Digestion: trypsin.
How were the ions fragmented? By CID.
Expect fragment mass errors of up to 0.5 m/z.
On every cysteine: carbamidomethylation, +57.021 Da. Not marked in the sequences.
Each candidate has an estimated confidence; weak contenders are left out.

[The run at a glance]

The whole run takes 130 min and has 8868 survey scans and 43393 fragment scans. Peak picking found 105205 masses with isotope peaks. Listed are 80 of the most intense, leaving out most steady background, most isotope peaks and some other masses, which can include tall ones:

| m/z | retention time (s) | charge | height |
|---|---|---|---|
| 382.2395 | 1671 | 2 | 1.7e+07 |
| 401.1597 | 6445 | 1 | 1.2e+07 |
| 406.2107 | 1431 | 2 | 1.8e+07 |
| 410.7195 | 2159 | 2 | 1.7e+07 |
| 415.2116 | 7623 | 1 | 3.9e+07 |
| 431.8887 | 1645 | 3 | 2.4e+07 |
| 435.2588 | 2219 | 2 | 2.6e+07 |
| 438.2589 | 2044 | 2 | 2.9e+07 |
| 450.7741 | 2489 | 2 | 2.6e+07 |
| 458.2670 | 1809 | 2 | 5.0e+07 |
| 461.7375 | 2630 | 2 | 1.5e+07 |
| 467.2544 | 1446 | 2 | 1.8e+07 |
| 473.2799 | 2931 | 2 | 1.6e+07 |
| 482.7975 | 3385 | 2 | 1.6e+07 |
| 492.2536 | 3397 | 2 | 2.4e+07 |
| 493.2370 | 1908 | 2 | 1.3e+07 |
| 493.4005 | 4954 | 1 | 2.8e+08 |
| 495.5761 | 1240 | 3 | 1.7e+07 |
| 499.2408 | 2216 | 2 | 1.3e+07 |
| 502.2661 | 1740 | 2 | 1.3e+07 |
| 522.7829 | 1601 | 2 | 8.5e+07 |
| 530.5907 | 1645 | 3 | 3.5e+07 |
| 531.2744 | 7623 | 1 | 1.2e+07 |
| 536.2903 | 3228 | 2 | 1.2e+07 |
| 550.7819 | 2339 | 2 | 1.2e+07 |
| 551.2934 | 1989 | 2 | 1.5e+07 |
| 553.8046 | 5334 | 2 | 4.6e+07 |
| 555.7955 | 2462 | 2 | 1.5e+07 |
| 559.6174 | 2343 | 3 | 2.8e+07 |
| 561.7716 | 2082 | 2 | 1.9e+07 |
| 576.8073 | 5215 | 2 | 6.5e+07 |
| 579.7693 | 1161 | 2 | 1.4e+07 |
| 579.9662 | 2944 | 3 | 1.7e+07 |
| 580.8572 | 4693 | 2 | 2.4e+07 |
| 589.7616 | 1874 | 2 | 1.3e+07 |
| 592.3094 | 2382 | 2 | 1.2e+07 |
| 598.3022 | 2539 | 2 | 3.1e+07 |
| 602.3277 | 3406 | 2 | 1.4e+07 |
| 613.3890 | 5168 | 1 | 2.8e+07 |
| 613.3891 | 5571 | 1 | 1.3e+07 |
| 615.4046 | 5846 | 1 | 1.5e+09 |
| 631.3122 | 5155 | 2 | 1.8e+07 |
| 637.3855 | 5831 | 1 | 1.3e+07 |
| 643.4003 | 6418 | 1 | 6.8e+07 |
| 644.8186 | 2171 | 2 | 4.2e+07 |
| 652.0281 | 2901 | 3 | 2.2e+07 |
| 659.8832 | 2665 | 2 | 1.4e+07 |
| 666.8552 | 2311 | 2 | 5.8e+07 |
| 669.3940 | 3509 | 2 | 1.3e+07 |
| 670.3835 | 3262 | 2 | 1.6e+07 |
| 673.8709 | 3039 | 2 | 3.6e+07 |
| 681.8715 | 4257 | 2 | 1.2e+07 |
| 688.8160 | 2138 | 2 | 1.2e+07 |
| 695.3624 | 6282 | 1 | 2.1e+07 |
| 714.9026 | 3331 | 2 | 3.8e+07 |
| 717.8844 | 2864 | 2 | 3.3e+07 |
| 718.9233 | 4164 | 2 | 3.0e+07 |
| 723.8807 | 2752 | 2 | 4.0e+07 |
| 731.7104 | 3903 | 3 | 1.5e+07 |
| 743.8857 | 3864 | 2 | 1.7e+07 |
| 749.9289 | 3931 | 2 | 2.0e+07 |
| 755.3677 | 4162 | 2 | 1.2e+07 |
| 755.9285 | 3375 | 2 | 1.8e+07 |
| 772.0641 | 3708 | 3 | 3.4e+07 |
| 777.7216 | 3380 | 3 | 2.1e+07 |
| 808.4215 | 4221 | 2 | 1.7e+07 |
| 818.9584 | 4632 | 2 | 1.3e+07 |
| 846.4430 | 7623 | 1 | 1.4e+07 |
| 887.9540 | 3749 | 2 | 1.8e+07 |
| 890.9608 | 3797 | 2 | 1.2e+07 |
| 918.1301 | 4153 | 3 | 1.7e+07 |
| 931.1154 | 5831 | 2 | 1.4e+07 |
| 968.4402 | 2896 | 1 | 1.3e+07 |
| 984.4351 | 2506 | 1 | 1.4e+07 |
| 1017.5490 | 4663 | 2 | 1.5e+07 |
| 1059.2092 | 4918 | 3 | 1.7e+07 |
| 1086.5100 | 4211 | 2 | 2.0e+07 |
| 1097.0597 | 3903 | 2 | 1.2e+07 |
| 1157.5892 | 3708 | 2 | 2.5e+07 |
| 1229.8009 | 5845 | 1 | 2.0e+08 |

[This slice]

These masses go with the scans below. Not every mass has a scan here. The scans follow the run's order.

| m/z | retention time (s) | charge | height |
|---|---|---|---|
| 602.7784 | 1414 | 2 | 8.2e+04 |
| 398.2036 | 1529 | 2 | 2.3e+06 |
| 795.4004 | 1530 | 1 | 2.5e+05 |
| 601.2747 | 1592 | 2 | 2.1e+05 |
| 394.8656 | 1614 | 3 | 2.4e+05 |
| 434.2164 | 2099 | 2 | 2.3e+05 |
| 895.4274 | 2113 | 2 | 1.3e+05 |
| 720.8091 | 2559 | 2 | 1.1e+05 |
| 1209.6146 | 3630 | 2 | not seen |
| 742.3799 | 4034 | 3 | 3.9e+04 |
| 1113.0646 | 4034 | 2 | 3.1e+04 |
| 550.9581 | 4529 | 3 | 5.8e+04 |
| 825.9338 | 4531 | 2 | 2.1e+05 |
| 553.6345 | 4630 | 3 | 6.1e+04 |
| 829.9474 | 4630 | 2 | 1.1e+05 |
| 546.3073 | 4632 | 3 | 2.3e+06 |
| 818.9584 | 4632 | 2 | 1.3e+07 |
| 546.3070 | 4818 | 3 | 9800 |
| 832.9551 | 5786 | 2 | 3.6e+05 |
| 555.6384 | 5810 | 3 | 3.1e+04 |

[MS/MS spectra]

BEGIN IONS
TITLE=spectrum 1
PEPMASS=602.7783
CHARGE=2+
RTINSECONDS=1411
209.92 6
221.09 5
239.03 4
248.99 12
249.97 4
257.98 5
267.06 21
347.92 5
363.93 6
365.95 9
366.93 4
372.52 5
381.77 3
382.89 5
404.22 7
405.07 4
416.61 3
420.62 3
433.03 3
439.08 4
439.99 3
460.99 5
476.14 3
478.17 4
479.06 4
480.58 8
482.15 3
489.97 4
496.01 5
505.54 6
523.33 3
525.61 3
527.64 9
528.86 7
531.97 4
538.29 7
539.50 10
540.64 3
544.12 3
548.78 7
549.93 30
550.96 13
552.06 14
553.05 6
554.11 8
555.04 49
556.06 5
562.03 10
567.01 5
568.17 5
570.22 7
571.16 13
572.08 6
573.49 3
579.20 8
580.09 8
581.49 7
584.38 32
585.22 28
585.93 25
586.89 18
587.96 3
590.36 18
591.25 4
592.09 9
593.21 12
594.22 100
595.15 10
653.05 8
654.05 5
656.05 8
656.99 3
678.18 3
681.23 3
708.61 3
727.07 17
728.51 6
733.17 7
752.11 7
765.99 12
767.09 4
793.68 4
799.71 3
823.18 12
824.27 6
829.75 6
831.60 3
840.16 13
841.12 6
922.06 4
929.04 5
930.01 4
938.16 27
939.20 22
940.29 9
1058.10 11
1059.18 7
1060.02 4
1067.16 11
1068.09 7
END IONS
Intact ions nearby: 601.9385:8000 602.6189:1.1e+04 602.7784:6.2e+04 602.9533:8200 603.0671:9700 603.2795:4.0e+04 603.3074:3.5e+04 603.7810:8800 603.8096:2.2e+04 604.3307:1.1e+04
Peptide: HEDAAELYEK
Conf.: very high
Also possible: nothing close
Marked peaks: 248.99 = b2-H2O, 267.06 = b2, 363.93 = b3-H2O, 381.77 = b3, 439.08 = y3, 552.06 = y4, 553.05 = y4 M+1, 653.05 = b6, 681.23 = y5, 752.11 = y6, 765.99 = b7, 767.09 = b7 M+1, 823.18 = y7, 824.27 = y7 M+1, 929.04 = b8, 938.16 = y8, 1058.10 = b9, 1059.18 = b9 M+1, 1067.16 = y9, 1068.09 = y9 M+1

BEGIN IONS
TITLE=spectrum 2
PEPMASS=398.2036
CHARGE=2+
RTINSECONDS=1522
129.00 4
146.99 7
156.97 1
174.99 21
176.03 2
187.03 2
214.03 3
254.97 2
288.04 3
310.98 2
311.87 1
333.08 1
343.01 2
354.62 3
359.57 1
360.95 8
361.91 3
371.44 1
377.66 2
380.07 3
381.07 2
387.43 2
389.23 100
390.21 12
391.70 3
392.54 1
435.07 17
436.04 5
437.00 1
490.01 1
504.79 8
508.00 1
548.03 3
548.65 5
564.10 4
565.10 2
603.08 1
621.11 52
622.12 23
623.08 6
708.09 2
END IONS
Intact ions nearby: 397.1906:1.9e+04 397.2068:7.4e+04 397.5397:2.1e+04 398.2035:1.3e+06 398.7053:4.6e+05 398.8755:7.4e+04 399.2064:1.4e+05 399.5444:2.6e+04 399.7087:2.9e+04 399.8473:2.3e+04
Peptide: SSGEFLR
Conf.: very high
Also possible: nothing close
Marked peaks: 146.99 = a2, 174.99 = y1 or b2, 214.03 = b3-H2O, 288.04 = y2, 354.62 = y6^2, 360.95 = b4, 361.91 = b4 M+1, 389.23 = precursor-H2O^2, 435.07 = y3, 436.04 = y3 M+1, 508.00 = b5, 564.10 = y4, 565.10 = y4 M+1, 621.11 = y5 or b6, 708.09 = y6

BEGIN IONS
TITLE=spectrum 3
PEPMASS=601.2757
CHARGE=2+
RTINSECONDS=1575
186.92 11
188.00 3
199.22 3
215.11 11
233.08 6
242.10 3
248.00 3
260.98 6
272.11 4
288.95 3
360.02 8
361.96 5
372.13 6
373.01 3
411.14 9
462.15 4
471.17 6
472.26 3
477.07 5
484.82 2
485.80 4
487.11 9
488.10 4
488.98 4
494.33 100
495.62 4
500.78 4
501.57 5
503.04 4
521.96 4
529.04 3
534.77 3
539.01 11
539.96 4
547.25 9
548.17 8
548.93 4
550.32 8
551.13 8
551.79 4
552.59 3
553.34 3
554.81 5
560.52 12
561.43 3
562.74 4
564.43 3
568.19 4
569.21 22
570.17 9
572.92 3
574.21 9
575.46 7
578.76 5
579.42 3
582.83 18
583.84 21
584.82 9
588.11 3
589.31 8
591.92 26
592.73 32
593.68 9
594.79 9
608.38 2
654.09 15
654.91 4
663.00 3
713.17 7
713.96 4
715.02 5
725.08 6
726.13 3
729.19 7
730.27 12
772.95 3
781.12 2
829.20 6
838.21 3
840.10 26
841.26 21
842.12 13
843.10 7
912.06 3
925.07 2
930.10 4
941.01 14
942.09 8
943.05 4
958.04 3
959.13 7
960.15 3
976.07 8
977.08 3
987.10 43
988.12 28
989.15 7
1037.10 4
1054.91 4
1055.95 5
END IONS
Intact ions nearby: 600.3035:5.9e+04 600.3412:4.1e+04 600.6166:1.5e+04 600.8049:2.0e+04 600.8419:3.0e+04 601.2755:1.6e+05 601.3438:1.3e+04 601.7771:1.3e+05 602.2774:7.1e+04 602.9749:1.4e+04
Peptide: TLM(+15.99)DADQYTK
Conf.: very high
Also possible: nothing close
Marked peaks: 186.92 = a2, 215.11 = b2, 248.00 = y2, 361.96 = b3, 411.14 = y3, 477.07 = b4, 494.33 = y8^2, 539.01 = y4, 539.96 = y4 M+1, 591.92 = precursor-H2O^2, 654.09 = y5, 654.91 = y5 M+1, 663.00 = b6, 725.08 = y6, 726.13 = y6 M+1, 840.10 = y7, 987.10 = y8, 988.12 = y8 M+1

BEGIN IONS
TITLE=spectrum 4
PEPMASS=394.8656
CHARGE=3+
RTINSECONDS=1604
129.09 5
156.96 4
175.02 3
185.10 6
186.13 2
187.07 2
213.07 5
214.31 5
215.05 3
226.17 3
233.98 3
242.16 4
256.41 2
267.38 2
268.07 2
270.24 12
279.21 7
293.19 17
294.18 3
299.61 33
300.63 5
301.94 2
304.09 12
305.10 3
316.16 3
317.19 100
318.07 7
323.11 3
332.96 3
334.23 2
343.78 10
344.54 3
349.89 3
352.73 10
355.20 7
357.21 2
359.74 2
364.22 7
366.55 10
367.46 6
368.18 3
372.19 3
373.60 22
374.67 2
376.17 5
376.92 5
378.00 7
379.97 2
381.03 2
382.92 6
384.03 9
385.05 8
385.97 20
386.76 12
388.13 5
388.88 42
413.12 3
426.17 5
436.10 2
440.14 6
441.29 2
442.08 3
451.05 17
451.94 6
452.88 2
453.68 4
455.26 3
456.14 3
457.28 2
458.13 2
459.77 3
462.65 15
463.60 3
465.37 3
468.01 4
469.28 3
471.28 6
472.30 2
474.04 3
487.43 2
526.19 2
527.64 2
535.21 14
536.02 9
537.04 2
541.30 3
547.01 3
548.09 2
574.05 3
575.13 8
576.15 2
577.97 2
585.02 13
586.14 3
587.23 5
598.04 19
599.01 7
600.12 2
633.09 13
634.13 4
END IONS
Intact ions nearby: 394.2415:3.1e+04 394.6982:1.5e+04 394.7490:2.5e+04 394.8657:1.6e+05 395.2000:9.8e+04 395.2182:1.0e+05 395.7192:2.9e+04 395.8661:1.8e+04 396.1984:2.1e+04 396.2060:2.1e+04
Peptide: LKDVEFM(+15.99)ER
Conf.: very high
Also possible: nothing close
Marked peaks: 175.02 = y1, 293.19 = b5^2, 299.61 = y4^2, 304.09 = y2, 366.55 = b6^2, 388.88 = precursor-H2O^3, 451.05 = y3, 451.94 = y3 M+1, 456.14 = b4, 535.21 = y8^2, 585.02 = b5, 586.14 = b5 M+1, 598.04 = y4, 599.01 = y4 M+1

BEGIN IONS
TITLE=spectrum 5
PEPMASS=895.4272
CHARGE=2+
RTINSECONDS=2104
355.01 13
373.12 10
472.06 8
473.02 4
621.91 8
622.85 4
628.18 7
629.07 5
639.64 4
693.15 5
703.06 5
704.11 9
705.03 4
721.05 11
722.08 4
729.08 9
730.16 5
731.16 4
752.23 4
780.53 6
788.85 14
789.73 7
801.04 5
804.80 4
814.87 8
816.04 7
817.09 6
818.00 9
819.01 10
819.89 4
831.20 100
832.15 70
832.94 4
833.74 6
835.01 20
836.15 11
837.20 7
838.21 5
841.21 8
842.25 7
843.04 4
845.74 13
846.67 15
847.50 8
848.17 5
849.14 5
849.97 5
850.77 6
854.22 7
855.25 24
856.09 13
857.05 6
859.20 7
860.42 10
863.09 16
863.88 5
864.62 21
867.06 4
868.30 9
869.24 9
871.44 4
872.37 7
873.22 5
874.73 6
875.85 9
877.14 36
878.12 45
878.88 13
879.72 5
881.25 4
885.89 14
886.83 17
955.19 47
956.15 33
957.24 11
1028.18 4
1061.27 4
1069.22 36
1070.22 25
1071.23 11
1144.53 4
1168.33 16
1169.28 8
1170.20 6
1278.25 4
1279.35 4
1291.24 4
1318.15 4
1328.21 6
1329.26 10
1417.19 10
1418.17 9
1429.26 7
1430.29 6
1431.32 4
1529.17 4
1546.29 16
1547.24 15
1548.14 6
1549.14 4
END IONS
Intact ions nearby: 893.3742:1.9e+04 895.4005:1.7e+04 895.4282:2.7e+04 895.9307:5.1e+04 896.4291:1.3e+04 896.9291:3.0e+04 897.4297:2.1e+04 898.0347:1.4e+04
Peptide: VNM(+15.99)TCVNPETGVVEPK
Conf.: very high
Also possible: nothing close
Marked peaks: 355.01 = y3-H2O, 373.12 = y3, 472.06 = y4, 621.91 = b5, 628.18 = y6, 693.15 = a6, 703.06 = b6-H2O, 704.11 = b6-NH3, 705.03 = b6-NH3 M+1, 721.05 = b6, 722.08 = b6 M+1, 729.08 = y7, 730.16 = y7 M+1, 788.85 = y14^2, 818.00 = b7-NH3, 835.01 = b7, 836.15 = b7 M+1, 841.21 = y8-NH3, 845.74 = y15^2, 955.19 = y9, 956.15 = y9 M+1, 1061.27 = b9, 1069.22 = y10, 1070.22 = y10 M+1, 1168.33 = y11, 1169.28 = y11 M+1, 1318.15 = b12, 1417.19 = b13, 1418.17 = b13 M+1, 1546.29 = b14, 1547.24 = b14 M+1

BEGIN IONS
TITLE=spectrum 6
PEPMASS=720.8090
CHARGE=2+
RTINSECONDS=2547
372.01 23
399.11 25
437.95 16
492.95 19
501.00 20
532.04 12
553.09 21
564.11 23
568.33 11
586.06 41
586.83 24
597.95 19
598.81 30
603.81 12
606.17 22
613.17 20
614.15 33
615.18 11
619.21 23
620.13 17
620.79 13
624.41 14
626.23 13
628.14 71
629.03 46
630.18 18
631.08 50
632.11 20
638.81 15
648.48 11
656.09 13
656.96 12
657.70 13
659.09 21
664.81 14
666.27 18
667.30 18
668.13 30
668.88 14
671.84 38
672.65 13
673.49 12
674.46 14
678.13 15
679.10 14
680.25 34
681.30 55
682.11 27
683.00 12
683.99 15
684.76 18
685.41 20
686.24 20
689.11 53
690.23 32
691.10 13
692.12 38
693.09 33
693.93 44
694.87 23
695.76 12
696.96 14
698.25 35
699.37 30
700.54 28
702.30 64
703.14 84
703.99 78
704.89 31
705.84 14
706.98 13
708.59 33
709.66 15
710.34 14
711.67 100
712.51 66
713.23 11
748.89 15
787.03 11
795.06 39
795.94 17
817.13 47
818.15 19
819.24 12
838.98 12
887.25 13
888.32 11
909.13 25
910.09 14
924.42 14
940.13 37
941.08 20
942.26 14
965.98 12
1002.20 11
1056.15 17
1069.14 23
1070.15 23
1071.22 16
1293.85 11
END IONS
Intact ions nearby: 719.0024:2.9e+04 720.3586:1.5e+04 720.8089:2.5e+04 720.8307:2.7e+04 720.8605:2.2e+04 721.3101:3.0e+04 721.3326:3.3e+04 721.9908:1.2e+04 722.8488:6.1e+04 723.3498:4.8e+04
Peptide: NAWETM(+15.99)GPDFEK
Conf.: high
Also possible: nothing close
Marked peaks: 372.01 = b3, 628.14 = y10^2, 692.12 = y6, 711.67 = precursor-H2O^2, 940.13 = y8, 941.08 = y8 M+1

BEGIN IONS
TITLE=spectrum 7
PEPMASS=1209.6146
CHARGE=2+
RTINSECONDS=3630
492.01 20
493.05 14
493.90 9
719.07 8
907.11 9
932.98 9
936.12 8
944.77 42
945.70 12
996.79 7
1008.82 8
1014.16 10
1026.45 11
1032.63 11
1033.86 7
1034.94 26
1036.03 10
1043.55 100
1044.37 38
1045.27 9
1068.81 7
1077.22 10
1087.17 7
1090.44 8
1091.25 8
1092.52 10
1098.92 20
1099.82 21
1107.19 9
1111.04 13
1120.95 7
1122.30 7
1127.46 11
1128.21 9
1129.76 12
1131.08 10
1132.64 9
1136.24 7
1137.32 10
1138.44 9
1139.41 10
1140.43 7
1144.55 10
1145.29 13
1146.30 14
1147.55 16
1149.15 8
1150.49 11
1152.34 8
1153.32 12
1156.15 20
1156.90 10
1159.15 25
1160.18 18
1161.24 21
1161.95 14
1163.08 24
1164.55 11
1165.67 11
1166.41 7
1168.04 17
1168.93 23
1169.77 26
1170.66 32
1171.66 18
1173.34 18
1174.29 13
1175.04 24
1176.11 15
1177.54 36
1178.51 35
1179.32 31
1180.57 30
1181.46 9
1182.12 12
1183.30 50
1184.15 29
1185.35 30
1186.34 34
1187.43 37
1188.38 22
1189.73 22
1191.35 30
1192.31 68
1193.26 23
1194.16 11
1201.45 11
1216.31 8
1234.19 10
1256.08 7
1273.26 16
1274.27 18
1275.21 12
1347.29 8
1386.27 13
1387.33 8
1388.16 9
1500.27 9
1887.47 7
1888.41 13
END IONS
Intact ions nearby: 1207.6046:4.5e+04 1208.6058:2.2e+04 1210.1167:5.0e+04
Peptide: GFQPTPYQLLGGGANVVNHGYTK
Conf.: very high
Also possible: nothing close
Marked peaks: 944.77 = y18^2, 1032.63 = b9, 1043.55 = y20^2

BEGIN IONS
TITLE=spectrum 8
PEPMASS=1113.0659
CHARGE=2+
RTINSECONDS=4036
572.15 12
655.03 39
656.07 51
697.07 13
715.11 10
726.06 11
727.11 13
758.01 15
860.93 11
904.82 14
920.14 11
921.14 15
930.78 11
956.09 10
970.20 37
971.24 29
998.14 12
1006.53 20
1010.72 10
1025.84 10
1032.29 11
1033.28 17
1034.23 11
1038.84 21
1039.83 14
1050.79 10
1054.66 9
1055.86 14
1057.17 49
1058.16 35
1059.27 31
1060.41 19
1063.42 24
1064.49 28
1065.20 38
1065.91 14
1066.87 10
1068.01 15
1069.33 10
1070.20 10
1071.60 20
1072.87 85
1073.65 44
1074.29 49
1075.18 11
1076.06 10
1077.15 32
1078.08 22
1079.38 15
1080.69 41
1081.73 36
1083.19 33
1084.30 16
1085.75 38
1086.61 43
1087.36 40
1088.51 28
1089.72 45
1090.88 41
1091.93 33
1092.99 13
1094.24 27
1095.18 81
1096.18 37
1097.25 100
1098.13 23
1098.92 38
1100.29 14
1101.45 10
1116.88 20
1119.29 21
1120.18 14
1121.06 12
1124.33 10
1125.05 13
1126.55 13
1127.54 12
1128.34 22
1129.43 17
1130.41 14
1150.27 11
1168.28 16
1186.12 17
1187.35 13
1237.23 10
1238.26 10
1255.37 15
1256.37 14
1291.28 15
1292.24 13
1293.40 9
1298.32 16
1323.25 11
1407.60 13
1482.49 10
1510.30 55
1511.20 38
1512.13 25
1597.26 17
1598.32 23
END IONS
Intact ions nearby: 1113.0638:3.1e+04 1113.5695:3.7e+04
Peptide: IVDQATSPNLESPDWGLNLR
Conf.: high
Also possible: nothing close
Marked peaks: 572.15 = y5, 697.07 = b7-H2O, 715.11 = b7, 758.01 = y6, 970.20 = y8, 971.24 = y8 M+1, 1057.17 = y9, 1058.16 = y9 M+1, 1150.27 = b11-H2O, 1168.28 = b11, 1186.12 = y10, 1237.23 = b12-H2O, 1238.26 = b12-NH3, 1255.37 = b12, 1256.37 = b12 M+1, 1510.30 = y13, 1511.20 = y13 M+1

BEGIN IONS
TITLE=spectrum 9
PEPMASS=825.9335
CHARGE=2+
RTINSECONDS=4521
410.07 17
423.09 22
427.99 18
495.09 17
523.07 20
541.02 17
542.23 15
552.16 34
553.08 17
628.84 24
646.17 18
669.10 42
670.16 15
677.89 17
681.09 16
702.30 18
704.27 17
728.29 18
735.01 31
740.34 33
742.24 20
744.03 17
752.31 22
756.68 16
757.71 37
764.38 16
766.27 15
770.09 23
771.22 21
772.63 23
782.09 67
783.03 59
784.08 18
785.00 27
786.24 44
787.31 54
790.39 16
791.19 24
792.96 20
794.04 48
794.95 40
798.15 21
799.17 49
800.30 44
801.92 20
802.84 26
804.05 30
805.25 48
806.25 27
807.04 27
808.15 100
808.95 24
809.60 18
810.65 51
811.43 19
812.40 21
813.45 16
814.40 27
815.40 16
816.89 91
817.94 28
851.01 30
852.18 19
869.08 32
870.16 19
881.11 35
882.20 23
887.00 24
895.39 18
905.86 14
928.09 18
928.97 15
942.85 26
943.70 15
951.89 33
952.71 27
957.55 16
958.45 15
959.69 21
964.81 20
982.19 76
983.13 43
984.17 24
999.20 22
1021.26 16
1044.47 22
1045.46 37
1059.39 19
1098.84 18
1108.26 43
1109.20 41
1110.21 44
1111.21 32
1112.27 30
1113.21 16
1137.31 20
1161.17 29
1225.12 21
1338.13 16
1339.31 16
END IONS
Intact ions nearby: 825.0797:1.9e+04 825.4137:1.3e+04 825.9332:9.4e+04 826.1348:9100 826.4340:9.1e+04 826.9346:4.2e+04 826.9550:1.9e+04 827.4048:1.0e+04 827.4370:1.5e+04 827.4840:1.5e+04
Peptide: GLAADLQTVTEEYIK
Conf.: very high
Also possible: nothing close
Marked peaks: 410.07 = b5-H2O, 423.09 = y3, 427.99 = b5, 523.07 = b6-H2O, 541.02 = b6, 552.16 = y4, 669.10 = b7, 670.16 = b7 M+1, 681.09 = y5, 770.09 = b8, 782.09 = y6, 816.89 = precursor-H2O^2, 869.08 = b9, 870.16 = b9 M+1, 881.11 = y7, 882.20 = y7 M+1, 982.19 = y8, 983.13 = y8 M+1, 1110.21 = y9, 1111.21 = y9 M+1

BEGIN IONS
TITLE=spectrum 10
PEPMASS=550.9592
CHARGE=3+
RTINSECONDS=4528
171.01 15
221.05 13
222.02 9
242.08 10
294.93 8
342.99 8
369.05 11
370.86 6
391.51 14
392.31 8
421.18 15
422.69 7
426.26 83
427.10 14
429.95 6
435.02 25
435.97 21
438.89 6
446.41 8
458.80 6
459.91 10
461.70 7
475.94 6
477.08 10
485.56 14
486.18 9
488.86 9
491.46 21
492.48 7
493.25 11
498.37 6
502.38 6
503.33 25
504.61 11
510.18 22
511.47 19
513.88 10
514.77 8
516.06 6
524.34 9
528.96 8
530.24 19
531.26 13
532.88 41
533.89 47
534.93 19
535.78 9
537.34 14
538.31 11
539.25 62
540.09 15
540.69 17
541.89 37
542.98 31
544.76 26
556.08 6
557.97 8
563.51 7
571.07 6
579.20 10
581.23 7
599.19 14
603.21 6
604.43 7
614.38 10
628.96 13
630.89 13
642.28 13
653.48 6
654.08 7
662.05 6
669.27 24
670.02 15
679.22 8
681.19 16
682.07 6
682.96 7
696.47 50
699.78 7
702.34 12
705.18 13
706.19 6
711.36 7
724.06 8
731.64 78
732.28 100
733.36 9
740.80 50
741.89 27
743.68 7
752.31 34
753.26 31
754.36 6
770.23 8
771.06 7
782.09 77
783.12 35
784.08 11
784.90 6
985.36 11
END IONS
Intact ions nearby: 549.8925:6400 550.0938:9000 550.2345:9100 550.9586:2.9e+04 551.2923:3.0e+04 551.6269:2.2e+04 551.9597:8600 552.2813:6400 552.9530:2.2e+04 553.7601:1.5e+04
Peptide: GLAADLQTVTEEYIK
Conf.: high
Also possible: nothing close
Marked peaks: 171.01 = b2, 242.08 = b3, 426.26 = b9-H2O^2, 556.08 = y9^2, 669.27 = b7, 681.19 = y5, 682.07 = y5 M+1, 696.47 = b13^2, 740.80 = y13^2

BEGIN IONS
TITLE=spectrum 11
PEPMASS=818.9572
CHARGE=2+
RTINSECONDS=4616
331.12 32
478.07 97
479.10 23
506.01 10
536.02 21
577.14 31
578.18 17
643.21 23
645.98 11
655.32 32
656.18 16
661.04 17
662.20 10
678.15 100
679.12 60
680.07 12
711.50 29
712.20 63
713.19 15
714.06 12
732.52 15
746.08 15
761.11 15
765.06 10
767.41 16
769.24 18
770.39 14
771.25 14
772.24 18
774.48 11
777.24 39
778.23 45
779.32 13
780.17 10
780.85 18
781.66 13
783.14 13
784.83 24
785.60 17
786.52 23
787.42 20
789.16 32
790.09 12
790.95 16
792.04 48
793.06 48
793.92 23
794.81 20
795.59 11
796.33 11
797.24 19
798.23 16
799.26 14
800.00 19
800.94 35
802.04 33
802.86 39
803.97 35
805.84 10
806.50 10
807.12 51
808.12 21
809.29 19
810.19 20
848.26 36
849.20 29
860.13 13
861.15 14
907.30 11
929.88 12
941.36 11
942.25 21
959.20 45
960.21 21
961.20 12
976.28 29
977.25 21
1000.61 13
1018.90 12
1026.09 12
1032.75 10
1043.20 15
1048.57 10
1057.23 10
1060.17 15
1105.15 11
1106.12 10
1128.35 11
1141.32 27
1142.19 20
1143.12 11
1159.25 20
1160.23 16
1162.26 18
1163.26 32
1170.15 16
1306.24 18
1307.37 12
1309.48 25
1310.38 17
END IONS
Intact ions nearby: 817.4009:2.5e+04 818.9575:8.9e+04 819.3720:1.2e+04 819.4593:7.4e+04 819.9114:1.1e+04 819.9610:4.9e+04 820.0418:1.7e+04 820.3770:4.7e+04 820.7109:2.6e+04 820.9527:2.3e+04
Peptide: TLLFGEQAVTVFGVR
Conf.: very high
Also possible: nothing close
Marked peaks: 331.12 = y3, 478.07 = y4, 479.10 = y4 M+1, 577.14 = y5, 643.21 = b6-H2O, 655.32 = y12^2, 678.15 = y6, 712.20 = y13^2, 777.24 = y7, 789.16 = b7, 790.09 = b7 M+1, 848.26 = y8, 942.25 = b9-NH3, 959.20 = b9, 960.21 = b9 M+1, 976.28 = y9, 977.25 = y9 M+1, 1309.48 = y12, 1310.38 = y12 M+1

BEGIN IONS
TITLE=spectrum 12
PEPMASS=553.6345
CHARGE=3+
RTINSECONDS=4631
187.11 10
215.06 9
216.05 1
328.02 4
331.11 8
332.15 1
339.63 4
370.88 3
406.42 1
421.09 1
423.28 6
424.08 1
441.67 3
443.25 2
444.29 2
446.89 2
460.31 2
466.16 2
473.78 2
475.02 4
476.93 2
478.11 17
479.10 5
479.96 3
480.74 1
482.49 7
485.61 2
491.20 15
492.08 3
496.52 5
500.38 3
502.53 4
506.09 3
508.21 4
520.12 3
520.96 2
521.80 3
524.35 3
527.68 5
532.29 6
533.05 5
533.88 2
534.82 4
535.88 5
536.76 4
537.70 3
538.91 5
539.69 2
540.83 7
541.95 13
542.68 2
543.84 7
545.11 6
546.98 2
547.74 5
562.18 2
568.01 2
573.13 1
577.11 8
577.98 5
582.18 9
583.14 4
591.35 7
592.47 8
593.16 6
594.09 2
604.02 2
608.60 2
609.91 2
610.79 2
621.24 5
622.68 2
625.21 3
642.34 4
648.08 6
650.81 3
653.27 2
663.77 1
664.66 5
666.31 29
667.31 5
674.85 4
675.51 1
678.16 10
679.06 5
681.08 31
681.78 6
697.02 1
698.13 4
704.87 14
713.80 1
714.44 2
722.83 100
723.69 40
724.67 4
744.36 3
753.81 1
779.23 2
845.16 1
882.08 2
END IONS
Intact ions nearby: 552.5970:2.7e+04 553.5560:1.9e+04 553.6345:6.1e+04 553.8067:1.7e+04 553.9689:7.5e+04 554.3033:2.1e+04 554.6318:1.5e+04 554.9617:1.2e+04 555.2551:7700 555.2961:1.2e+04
Compared with scan 11, this peptide measures about 21.98 Da heavier. Shared peaks include that scan's y3, y4 and y6. Shifted by that mass, divided by the ion's charge: scan 11's y12^2 to 666.31, y13^2 to 722.83.
Peptide: TLLFGEQAVTVFGVR, carrying a sodium ion in place of a proton (+21.982 Da) at an undetermined site
Conf.: high
Also possible: nothing close
Marked peaks: 187.11 = a2, 215.06 = b2, 328.02 = b3, 331.11 = y3, 478.11 = y4, 479.10 = y4 M+1, 491.20 = b9^2, 532.29 = b5, 541.95 = b10^2, 582.18 = b11-H2O^2, 666.31 = y12^2, 678.16 = y6, 679.06 = y6 M+1, 722.83 = y13^2

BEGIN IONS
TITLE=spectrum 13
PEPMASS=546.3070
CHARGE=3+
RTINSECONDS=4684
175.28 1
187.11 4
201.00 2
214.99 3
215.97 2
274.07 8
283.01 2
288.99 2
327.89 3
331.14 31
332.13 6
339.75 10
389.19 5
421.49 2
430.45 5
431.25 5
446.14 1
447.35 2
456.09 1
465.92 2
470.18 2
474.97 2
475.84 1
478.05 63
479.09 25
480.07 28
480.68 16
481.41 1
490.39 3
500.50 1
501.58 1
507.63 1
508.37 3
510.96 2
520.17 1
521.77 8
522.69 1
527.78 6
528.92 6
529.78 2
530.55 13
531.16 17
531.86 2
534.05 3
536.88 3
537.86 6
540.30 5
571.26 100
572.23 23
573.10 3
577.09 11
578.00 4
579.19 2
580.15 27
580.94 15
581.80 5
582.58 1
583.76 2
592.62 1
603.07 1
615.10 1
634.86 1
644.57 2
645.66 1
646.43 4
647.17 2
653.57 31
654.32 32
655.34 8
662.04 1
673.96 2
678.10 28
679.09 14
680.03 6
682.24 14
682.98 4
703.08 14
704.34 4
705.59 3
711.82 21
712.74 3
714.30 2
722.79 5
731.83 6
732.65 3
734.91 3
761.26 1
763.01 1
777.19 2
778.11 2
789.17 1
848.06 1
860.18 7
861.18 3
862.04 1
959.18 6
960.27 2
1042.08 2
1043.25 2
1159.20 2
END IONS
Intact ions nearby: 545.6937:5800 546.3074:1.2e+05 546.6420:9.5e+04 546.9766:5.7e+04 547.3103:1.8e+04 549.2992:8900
Same neutral mass as scan 11, in a different charge state. The peaks in common include that scan's y3, y4, y5, y6, y7 and y13^2.
Peptide: TLLFGEQAVTVFGVR
Conf.: very high
Also possible: nothing close
Marked peaks: 214.99 = b2, 274.07 = y2, 327.89 = b3, 331.14 = y3, 339.75 = y6^2, 389.19 = y7^2, 478.05 = y4, 479.09 = y4 M+1, 531.16 = b10^2, 571.26 = b11-H2O^2, 577.09 = y5, 578.00 = y5 M+1, 580.15 = b11^2, 654.32 = b12^2, 678.10 = y6, 679.09 = y6 M+1, 682.24 = b13^2, 703.08 = y13-H2O^2 or y13-NH3^2, 711.82 = y13^2, 731.83 = b14^2, 777.19 = y7, 860.18 = b8, 861.18 = b8 M+1

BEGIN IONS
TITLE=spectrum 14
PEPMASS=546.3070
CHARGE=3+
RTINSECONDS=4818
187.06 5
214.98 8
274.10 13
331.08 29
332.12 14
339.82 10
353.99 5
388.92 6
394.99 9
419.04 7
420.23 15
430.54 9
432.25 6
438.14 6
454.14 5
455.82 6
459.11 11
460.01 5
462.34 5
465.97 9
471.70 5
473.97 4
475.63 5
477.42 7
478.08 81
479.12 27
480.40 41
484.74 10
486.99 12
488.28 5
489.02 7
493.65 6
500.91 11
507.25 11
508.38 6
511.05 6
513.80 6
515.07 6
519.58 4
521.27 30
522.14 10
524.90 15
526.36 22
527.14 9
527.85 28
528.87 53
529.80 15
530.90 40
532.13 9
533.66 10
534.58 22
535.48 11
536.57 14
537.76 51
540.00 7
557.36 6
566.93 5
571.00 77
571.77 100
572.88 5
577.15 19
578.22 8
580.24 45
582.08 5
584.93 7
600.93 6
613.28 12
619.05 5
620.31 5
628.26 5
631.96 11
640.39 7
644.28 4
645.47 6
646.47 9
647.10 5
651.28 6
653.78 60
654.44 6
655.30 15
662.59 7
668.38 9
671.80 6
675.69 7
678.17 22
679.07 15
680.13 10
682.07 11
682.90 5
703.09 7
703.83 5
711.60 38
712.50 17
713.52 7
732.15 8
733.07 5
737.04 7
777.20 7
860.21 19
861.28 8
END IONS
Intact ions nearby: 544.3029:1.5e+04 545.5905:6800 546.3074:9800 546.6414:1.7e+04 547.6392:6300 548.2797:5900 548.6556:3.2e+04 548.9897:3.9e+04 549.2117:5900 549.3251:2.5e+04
The same precursor as scan 13, but 2 min later. Shared peaks include that scan's b11^2, y2, y3, y4, y5, y6, y7 and y13^2.
Peptide: TLLFGEQAVTVFGVR
Conf.: very high
Also possible: nothing close
Marked peaks: 214.98 = b2, 274.10 = y2, 331.08 = y3, 394.99 = b7^2, 430.54 = b8^2, 478.08 = y4, 479.12 = y4 M+1, 480.40 = b9^2, 530.90 = b10^2, 577.15 = y5, 578.22 = y5 M+1, 580.24 = b11^2, 653.78 = b12^2, 655.30 = y12^2, 678.17 = y6, 711.60 = y13^2, 777.20 = y7, 860.21 = b8, 861.28 = b8 M+1

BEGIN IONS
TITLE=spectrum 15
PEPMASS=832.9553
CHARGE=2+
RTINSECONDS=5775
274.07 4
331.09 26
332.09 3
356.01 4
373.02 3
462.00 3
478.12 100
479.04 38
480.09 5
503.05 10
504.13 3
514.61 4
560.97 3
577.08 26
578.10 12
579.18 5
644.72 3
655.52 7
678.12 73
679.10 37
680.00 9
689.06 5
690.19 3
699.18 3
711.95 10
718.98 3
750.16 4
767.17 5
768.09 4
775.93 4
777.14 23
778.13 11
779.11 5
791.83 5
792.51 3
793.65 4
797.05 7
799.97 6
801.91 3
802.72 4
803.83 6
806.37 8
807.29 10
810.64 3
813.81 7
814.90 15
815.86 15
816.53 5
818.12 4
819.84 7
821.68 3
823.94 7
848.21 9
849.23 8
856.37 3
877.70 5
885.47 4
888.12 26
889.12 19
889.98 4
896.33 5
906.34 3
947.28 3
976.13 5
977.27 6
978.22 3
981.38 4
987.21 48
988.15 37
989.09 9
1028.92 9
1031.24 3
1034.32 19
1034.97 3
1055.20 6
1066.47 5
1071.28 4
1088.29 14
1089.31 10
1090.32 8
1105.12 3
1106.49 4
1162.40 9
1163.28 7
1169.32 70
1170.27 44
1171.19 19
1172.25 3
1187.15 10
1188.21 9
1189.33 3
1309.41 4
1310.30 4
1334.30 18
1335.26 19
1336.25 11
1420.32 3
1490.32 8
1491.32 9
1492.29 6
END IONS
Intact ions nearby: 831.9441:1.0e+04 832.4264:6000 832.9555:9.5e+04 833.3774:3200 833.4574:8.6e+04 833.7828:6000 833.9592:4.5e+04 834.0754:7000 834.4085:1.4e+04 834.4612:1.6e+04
Relative to scan 11, this peptide measures about 28.00 Da heavier. Shared peaks include that scan's y3, y4, y5, y6, y7, y8, y12 and y13^2. Shifted by that mass: that scan's b9 to 987.21.
Peptide: (+27.99)-TLLFGEQAVTVFGVR
Conf.: high
Also possible: nothing close
Marked peaks: 274.07 = y2, 331.09 = y3, 356.01 = b3, 478.12 = y4, 479.04 = y4 M+1, 503.05 = b4, 504.13 = b4 M+1, 577.08 = y5, 578.10 = y5 M+1, 678.12 = y6, 679.10 = y6 M+1, 689.06 = b6, 711.95 = y13^2, 777.14 = y7, 778.13 = y7 M+1, 848.21 = y8, 888.12 = b8, 889.12 = b8 M+1, 987.21 = b9, 988.15 = b9 M+1, 1071.28 = b10-NH3, 1088.29 = b10, 1089.31 = b10 M+1, 1162.40 = y11, 1163.28 = y11 M+1, 1169.32 = b11-H2O, 1170.27 = b11-H2O M+1, 1187.15 = b11, 1188.21 = b11 M+1, 1309.41 = y12, 1310.30 = y12 M+1, 1334.30 = b12, 1335.26 = b12 M+1, 1490.32 = b14, 1491.32 = b14 M+1

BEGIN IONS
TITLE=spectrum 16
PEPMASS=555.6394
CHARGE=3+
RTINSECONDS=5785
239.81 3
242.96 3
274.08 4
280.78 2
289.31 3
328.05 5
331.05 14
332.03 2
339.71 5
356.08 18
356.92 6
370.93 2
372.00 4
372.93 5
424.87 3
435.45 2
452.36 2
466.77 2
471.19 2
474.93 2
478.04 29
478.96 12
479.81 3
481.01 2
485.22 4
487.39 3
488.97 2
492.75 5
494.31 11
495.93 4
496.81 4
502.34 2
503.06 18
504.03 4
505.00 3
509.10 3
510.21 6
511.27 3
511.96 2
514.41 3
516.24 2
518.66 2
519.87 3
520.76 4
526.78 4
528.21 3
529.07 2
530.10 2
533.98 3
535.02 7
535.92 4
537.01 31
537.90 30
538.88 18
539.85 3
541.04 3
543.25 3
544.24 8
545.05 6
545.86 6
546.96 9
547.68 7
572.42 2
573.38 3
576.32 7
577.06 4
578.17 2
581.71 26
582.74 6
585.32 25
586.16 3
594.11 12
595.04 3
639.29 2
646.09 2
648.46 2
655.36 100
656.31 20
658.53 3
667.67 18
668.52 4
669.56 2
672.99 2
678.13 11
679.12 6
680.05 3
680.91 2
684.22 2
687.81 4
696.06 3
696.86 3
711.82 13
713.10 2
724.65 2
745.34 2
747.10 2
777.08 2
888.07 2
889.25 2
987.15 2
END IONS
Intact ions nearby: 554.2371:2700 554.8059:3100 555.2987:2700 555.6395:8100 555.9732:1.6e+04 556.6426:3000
Same neutral mass as scan 15, at another charge and at about the same time. Shared peaks include scan 15's b3, b4, y2, y3, y4, y5, y6 and y13^2.
Peptide: (+27.99)-TLLFGEQAVTVFGVR
Conf.: moderate
Also possible: nothing close
Marked peaks: 242.96 = b2, 274.08 = y2, 328.05 = a3, 331.05 = y3, 356.08 = b3, 356.92 = b3 M+1, 478.04 = y4, 478.96 = y4 M+1, 494.31 = b9^2, 503.06 = b4, 504.03 = b4 M+1, 544.24 = y10-H2O^2, 577.06 = y5, 581.71 = y11^2, 585.32 = b11-H2O^2, 594.11 = b11^2, 655.36 = y12^2, 667.67 = b12^2, 678.13 = y6, 679.12 = y6 M+1, 711.82 = y13^2

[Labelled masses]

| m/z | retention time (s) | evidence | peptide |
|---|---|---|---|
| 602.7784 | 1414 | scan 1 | HEDAAELYEK |
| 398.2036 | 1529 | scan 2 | SSGEFLR |
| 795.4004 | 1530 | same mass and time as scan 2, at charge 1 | SSGEFLR |
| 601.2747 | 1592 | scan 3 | TLM(+15.99)DADQYTK |
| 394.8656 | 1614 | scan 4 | LKDVEFM(+15.99)ER |
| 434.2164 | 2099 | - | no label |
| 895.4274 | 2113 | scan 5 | VNM(+15.99)TCVNPETGVVEPK |
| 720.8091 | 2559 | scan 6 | NAWETM(+15.99)GPDFEK |
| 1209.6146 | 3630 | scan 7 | GFQPTPYQLLGGGANVVNHGYTK |
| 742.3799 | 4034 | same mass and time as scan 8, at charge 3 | IVDQATSPNLESPDWGLNLR |
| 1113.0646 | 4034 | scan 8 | IVDQATSPNLESPDWGLNLR |
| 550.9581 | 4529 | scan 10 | GLAADLQTVTEEYIK |
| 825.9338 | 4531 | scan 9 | GLAADLQTVTEEYIK |
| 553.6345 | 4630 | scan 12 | TLLFGEQAVTVFGVR with a sodium ion in place of a proton (+21.982 Da) (unlocalised) |
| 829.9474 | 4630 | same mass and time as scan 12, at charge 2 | TLLFGEQAVTVFGVR + a sodium ion in place of a proton (+21.982 Da) (site open) |
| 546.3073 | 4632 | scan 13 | TLLFGEQAVTVFGVR |
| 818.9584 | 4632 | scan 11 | TLLFGEQAVTVFGVR |
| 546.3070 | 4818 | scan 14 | TLLFGEQAVTVFGVR |
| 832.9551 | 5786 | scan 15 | (+27.99)-TLLFGEQAVTVFGVR |
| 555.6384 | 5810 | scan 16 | (+27.99)-TLLFGEQAVTVFGVR (uncertain) |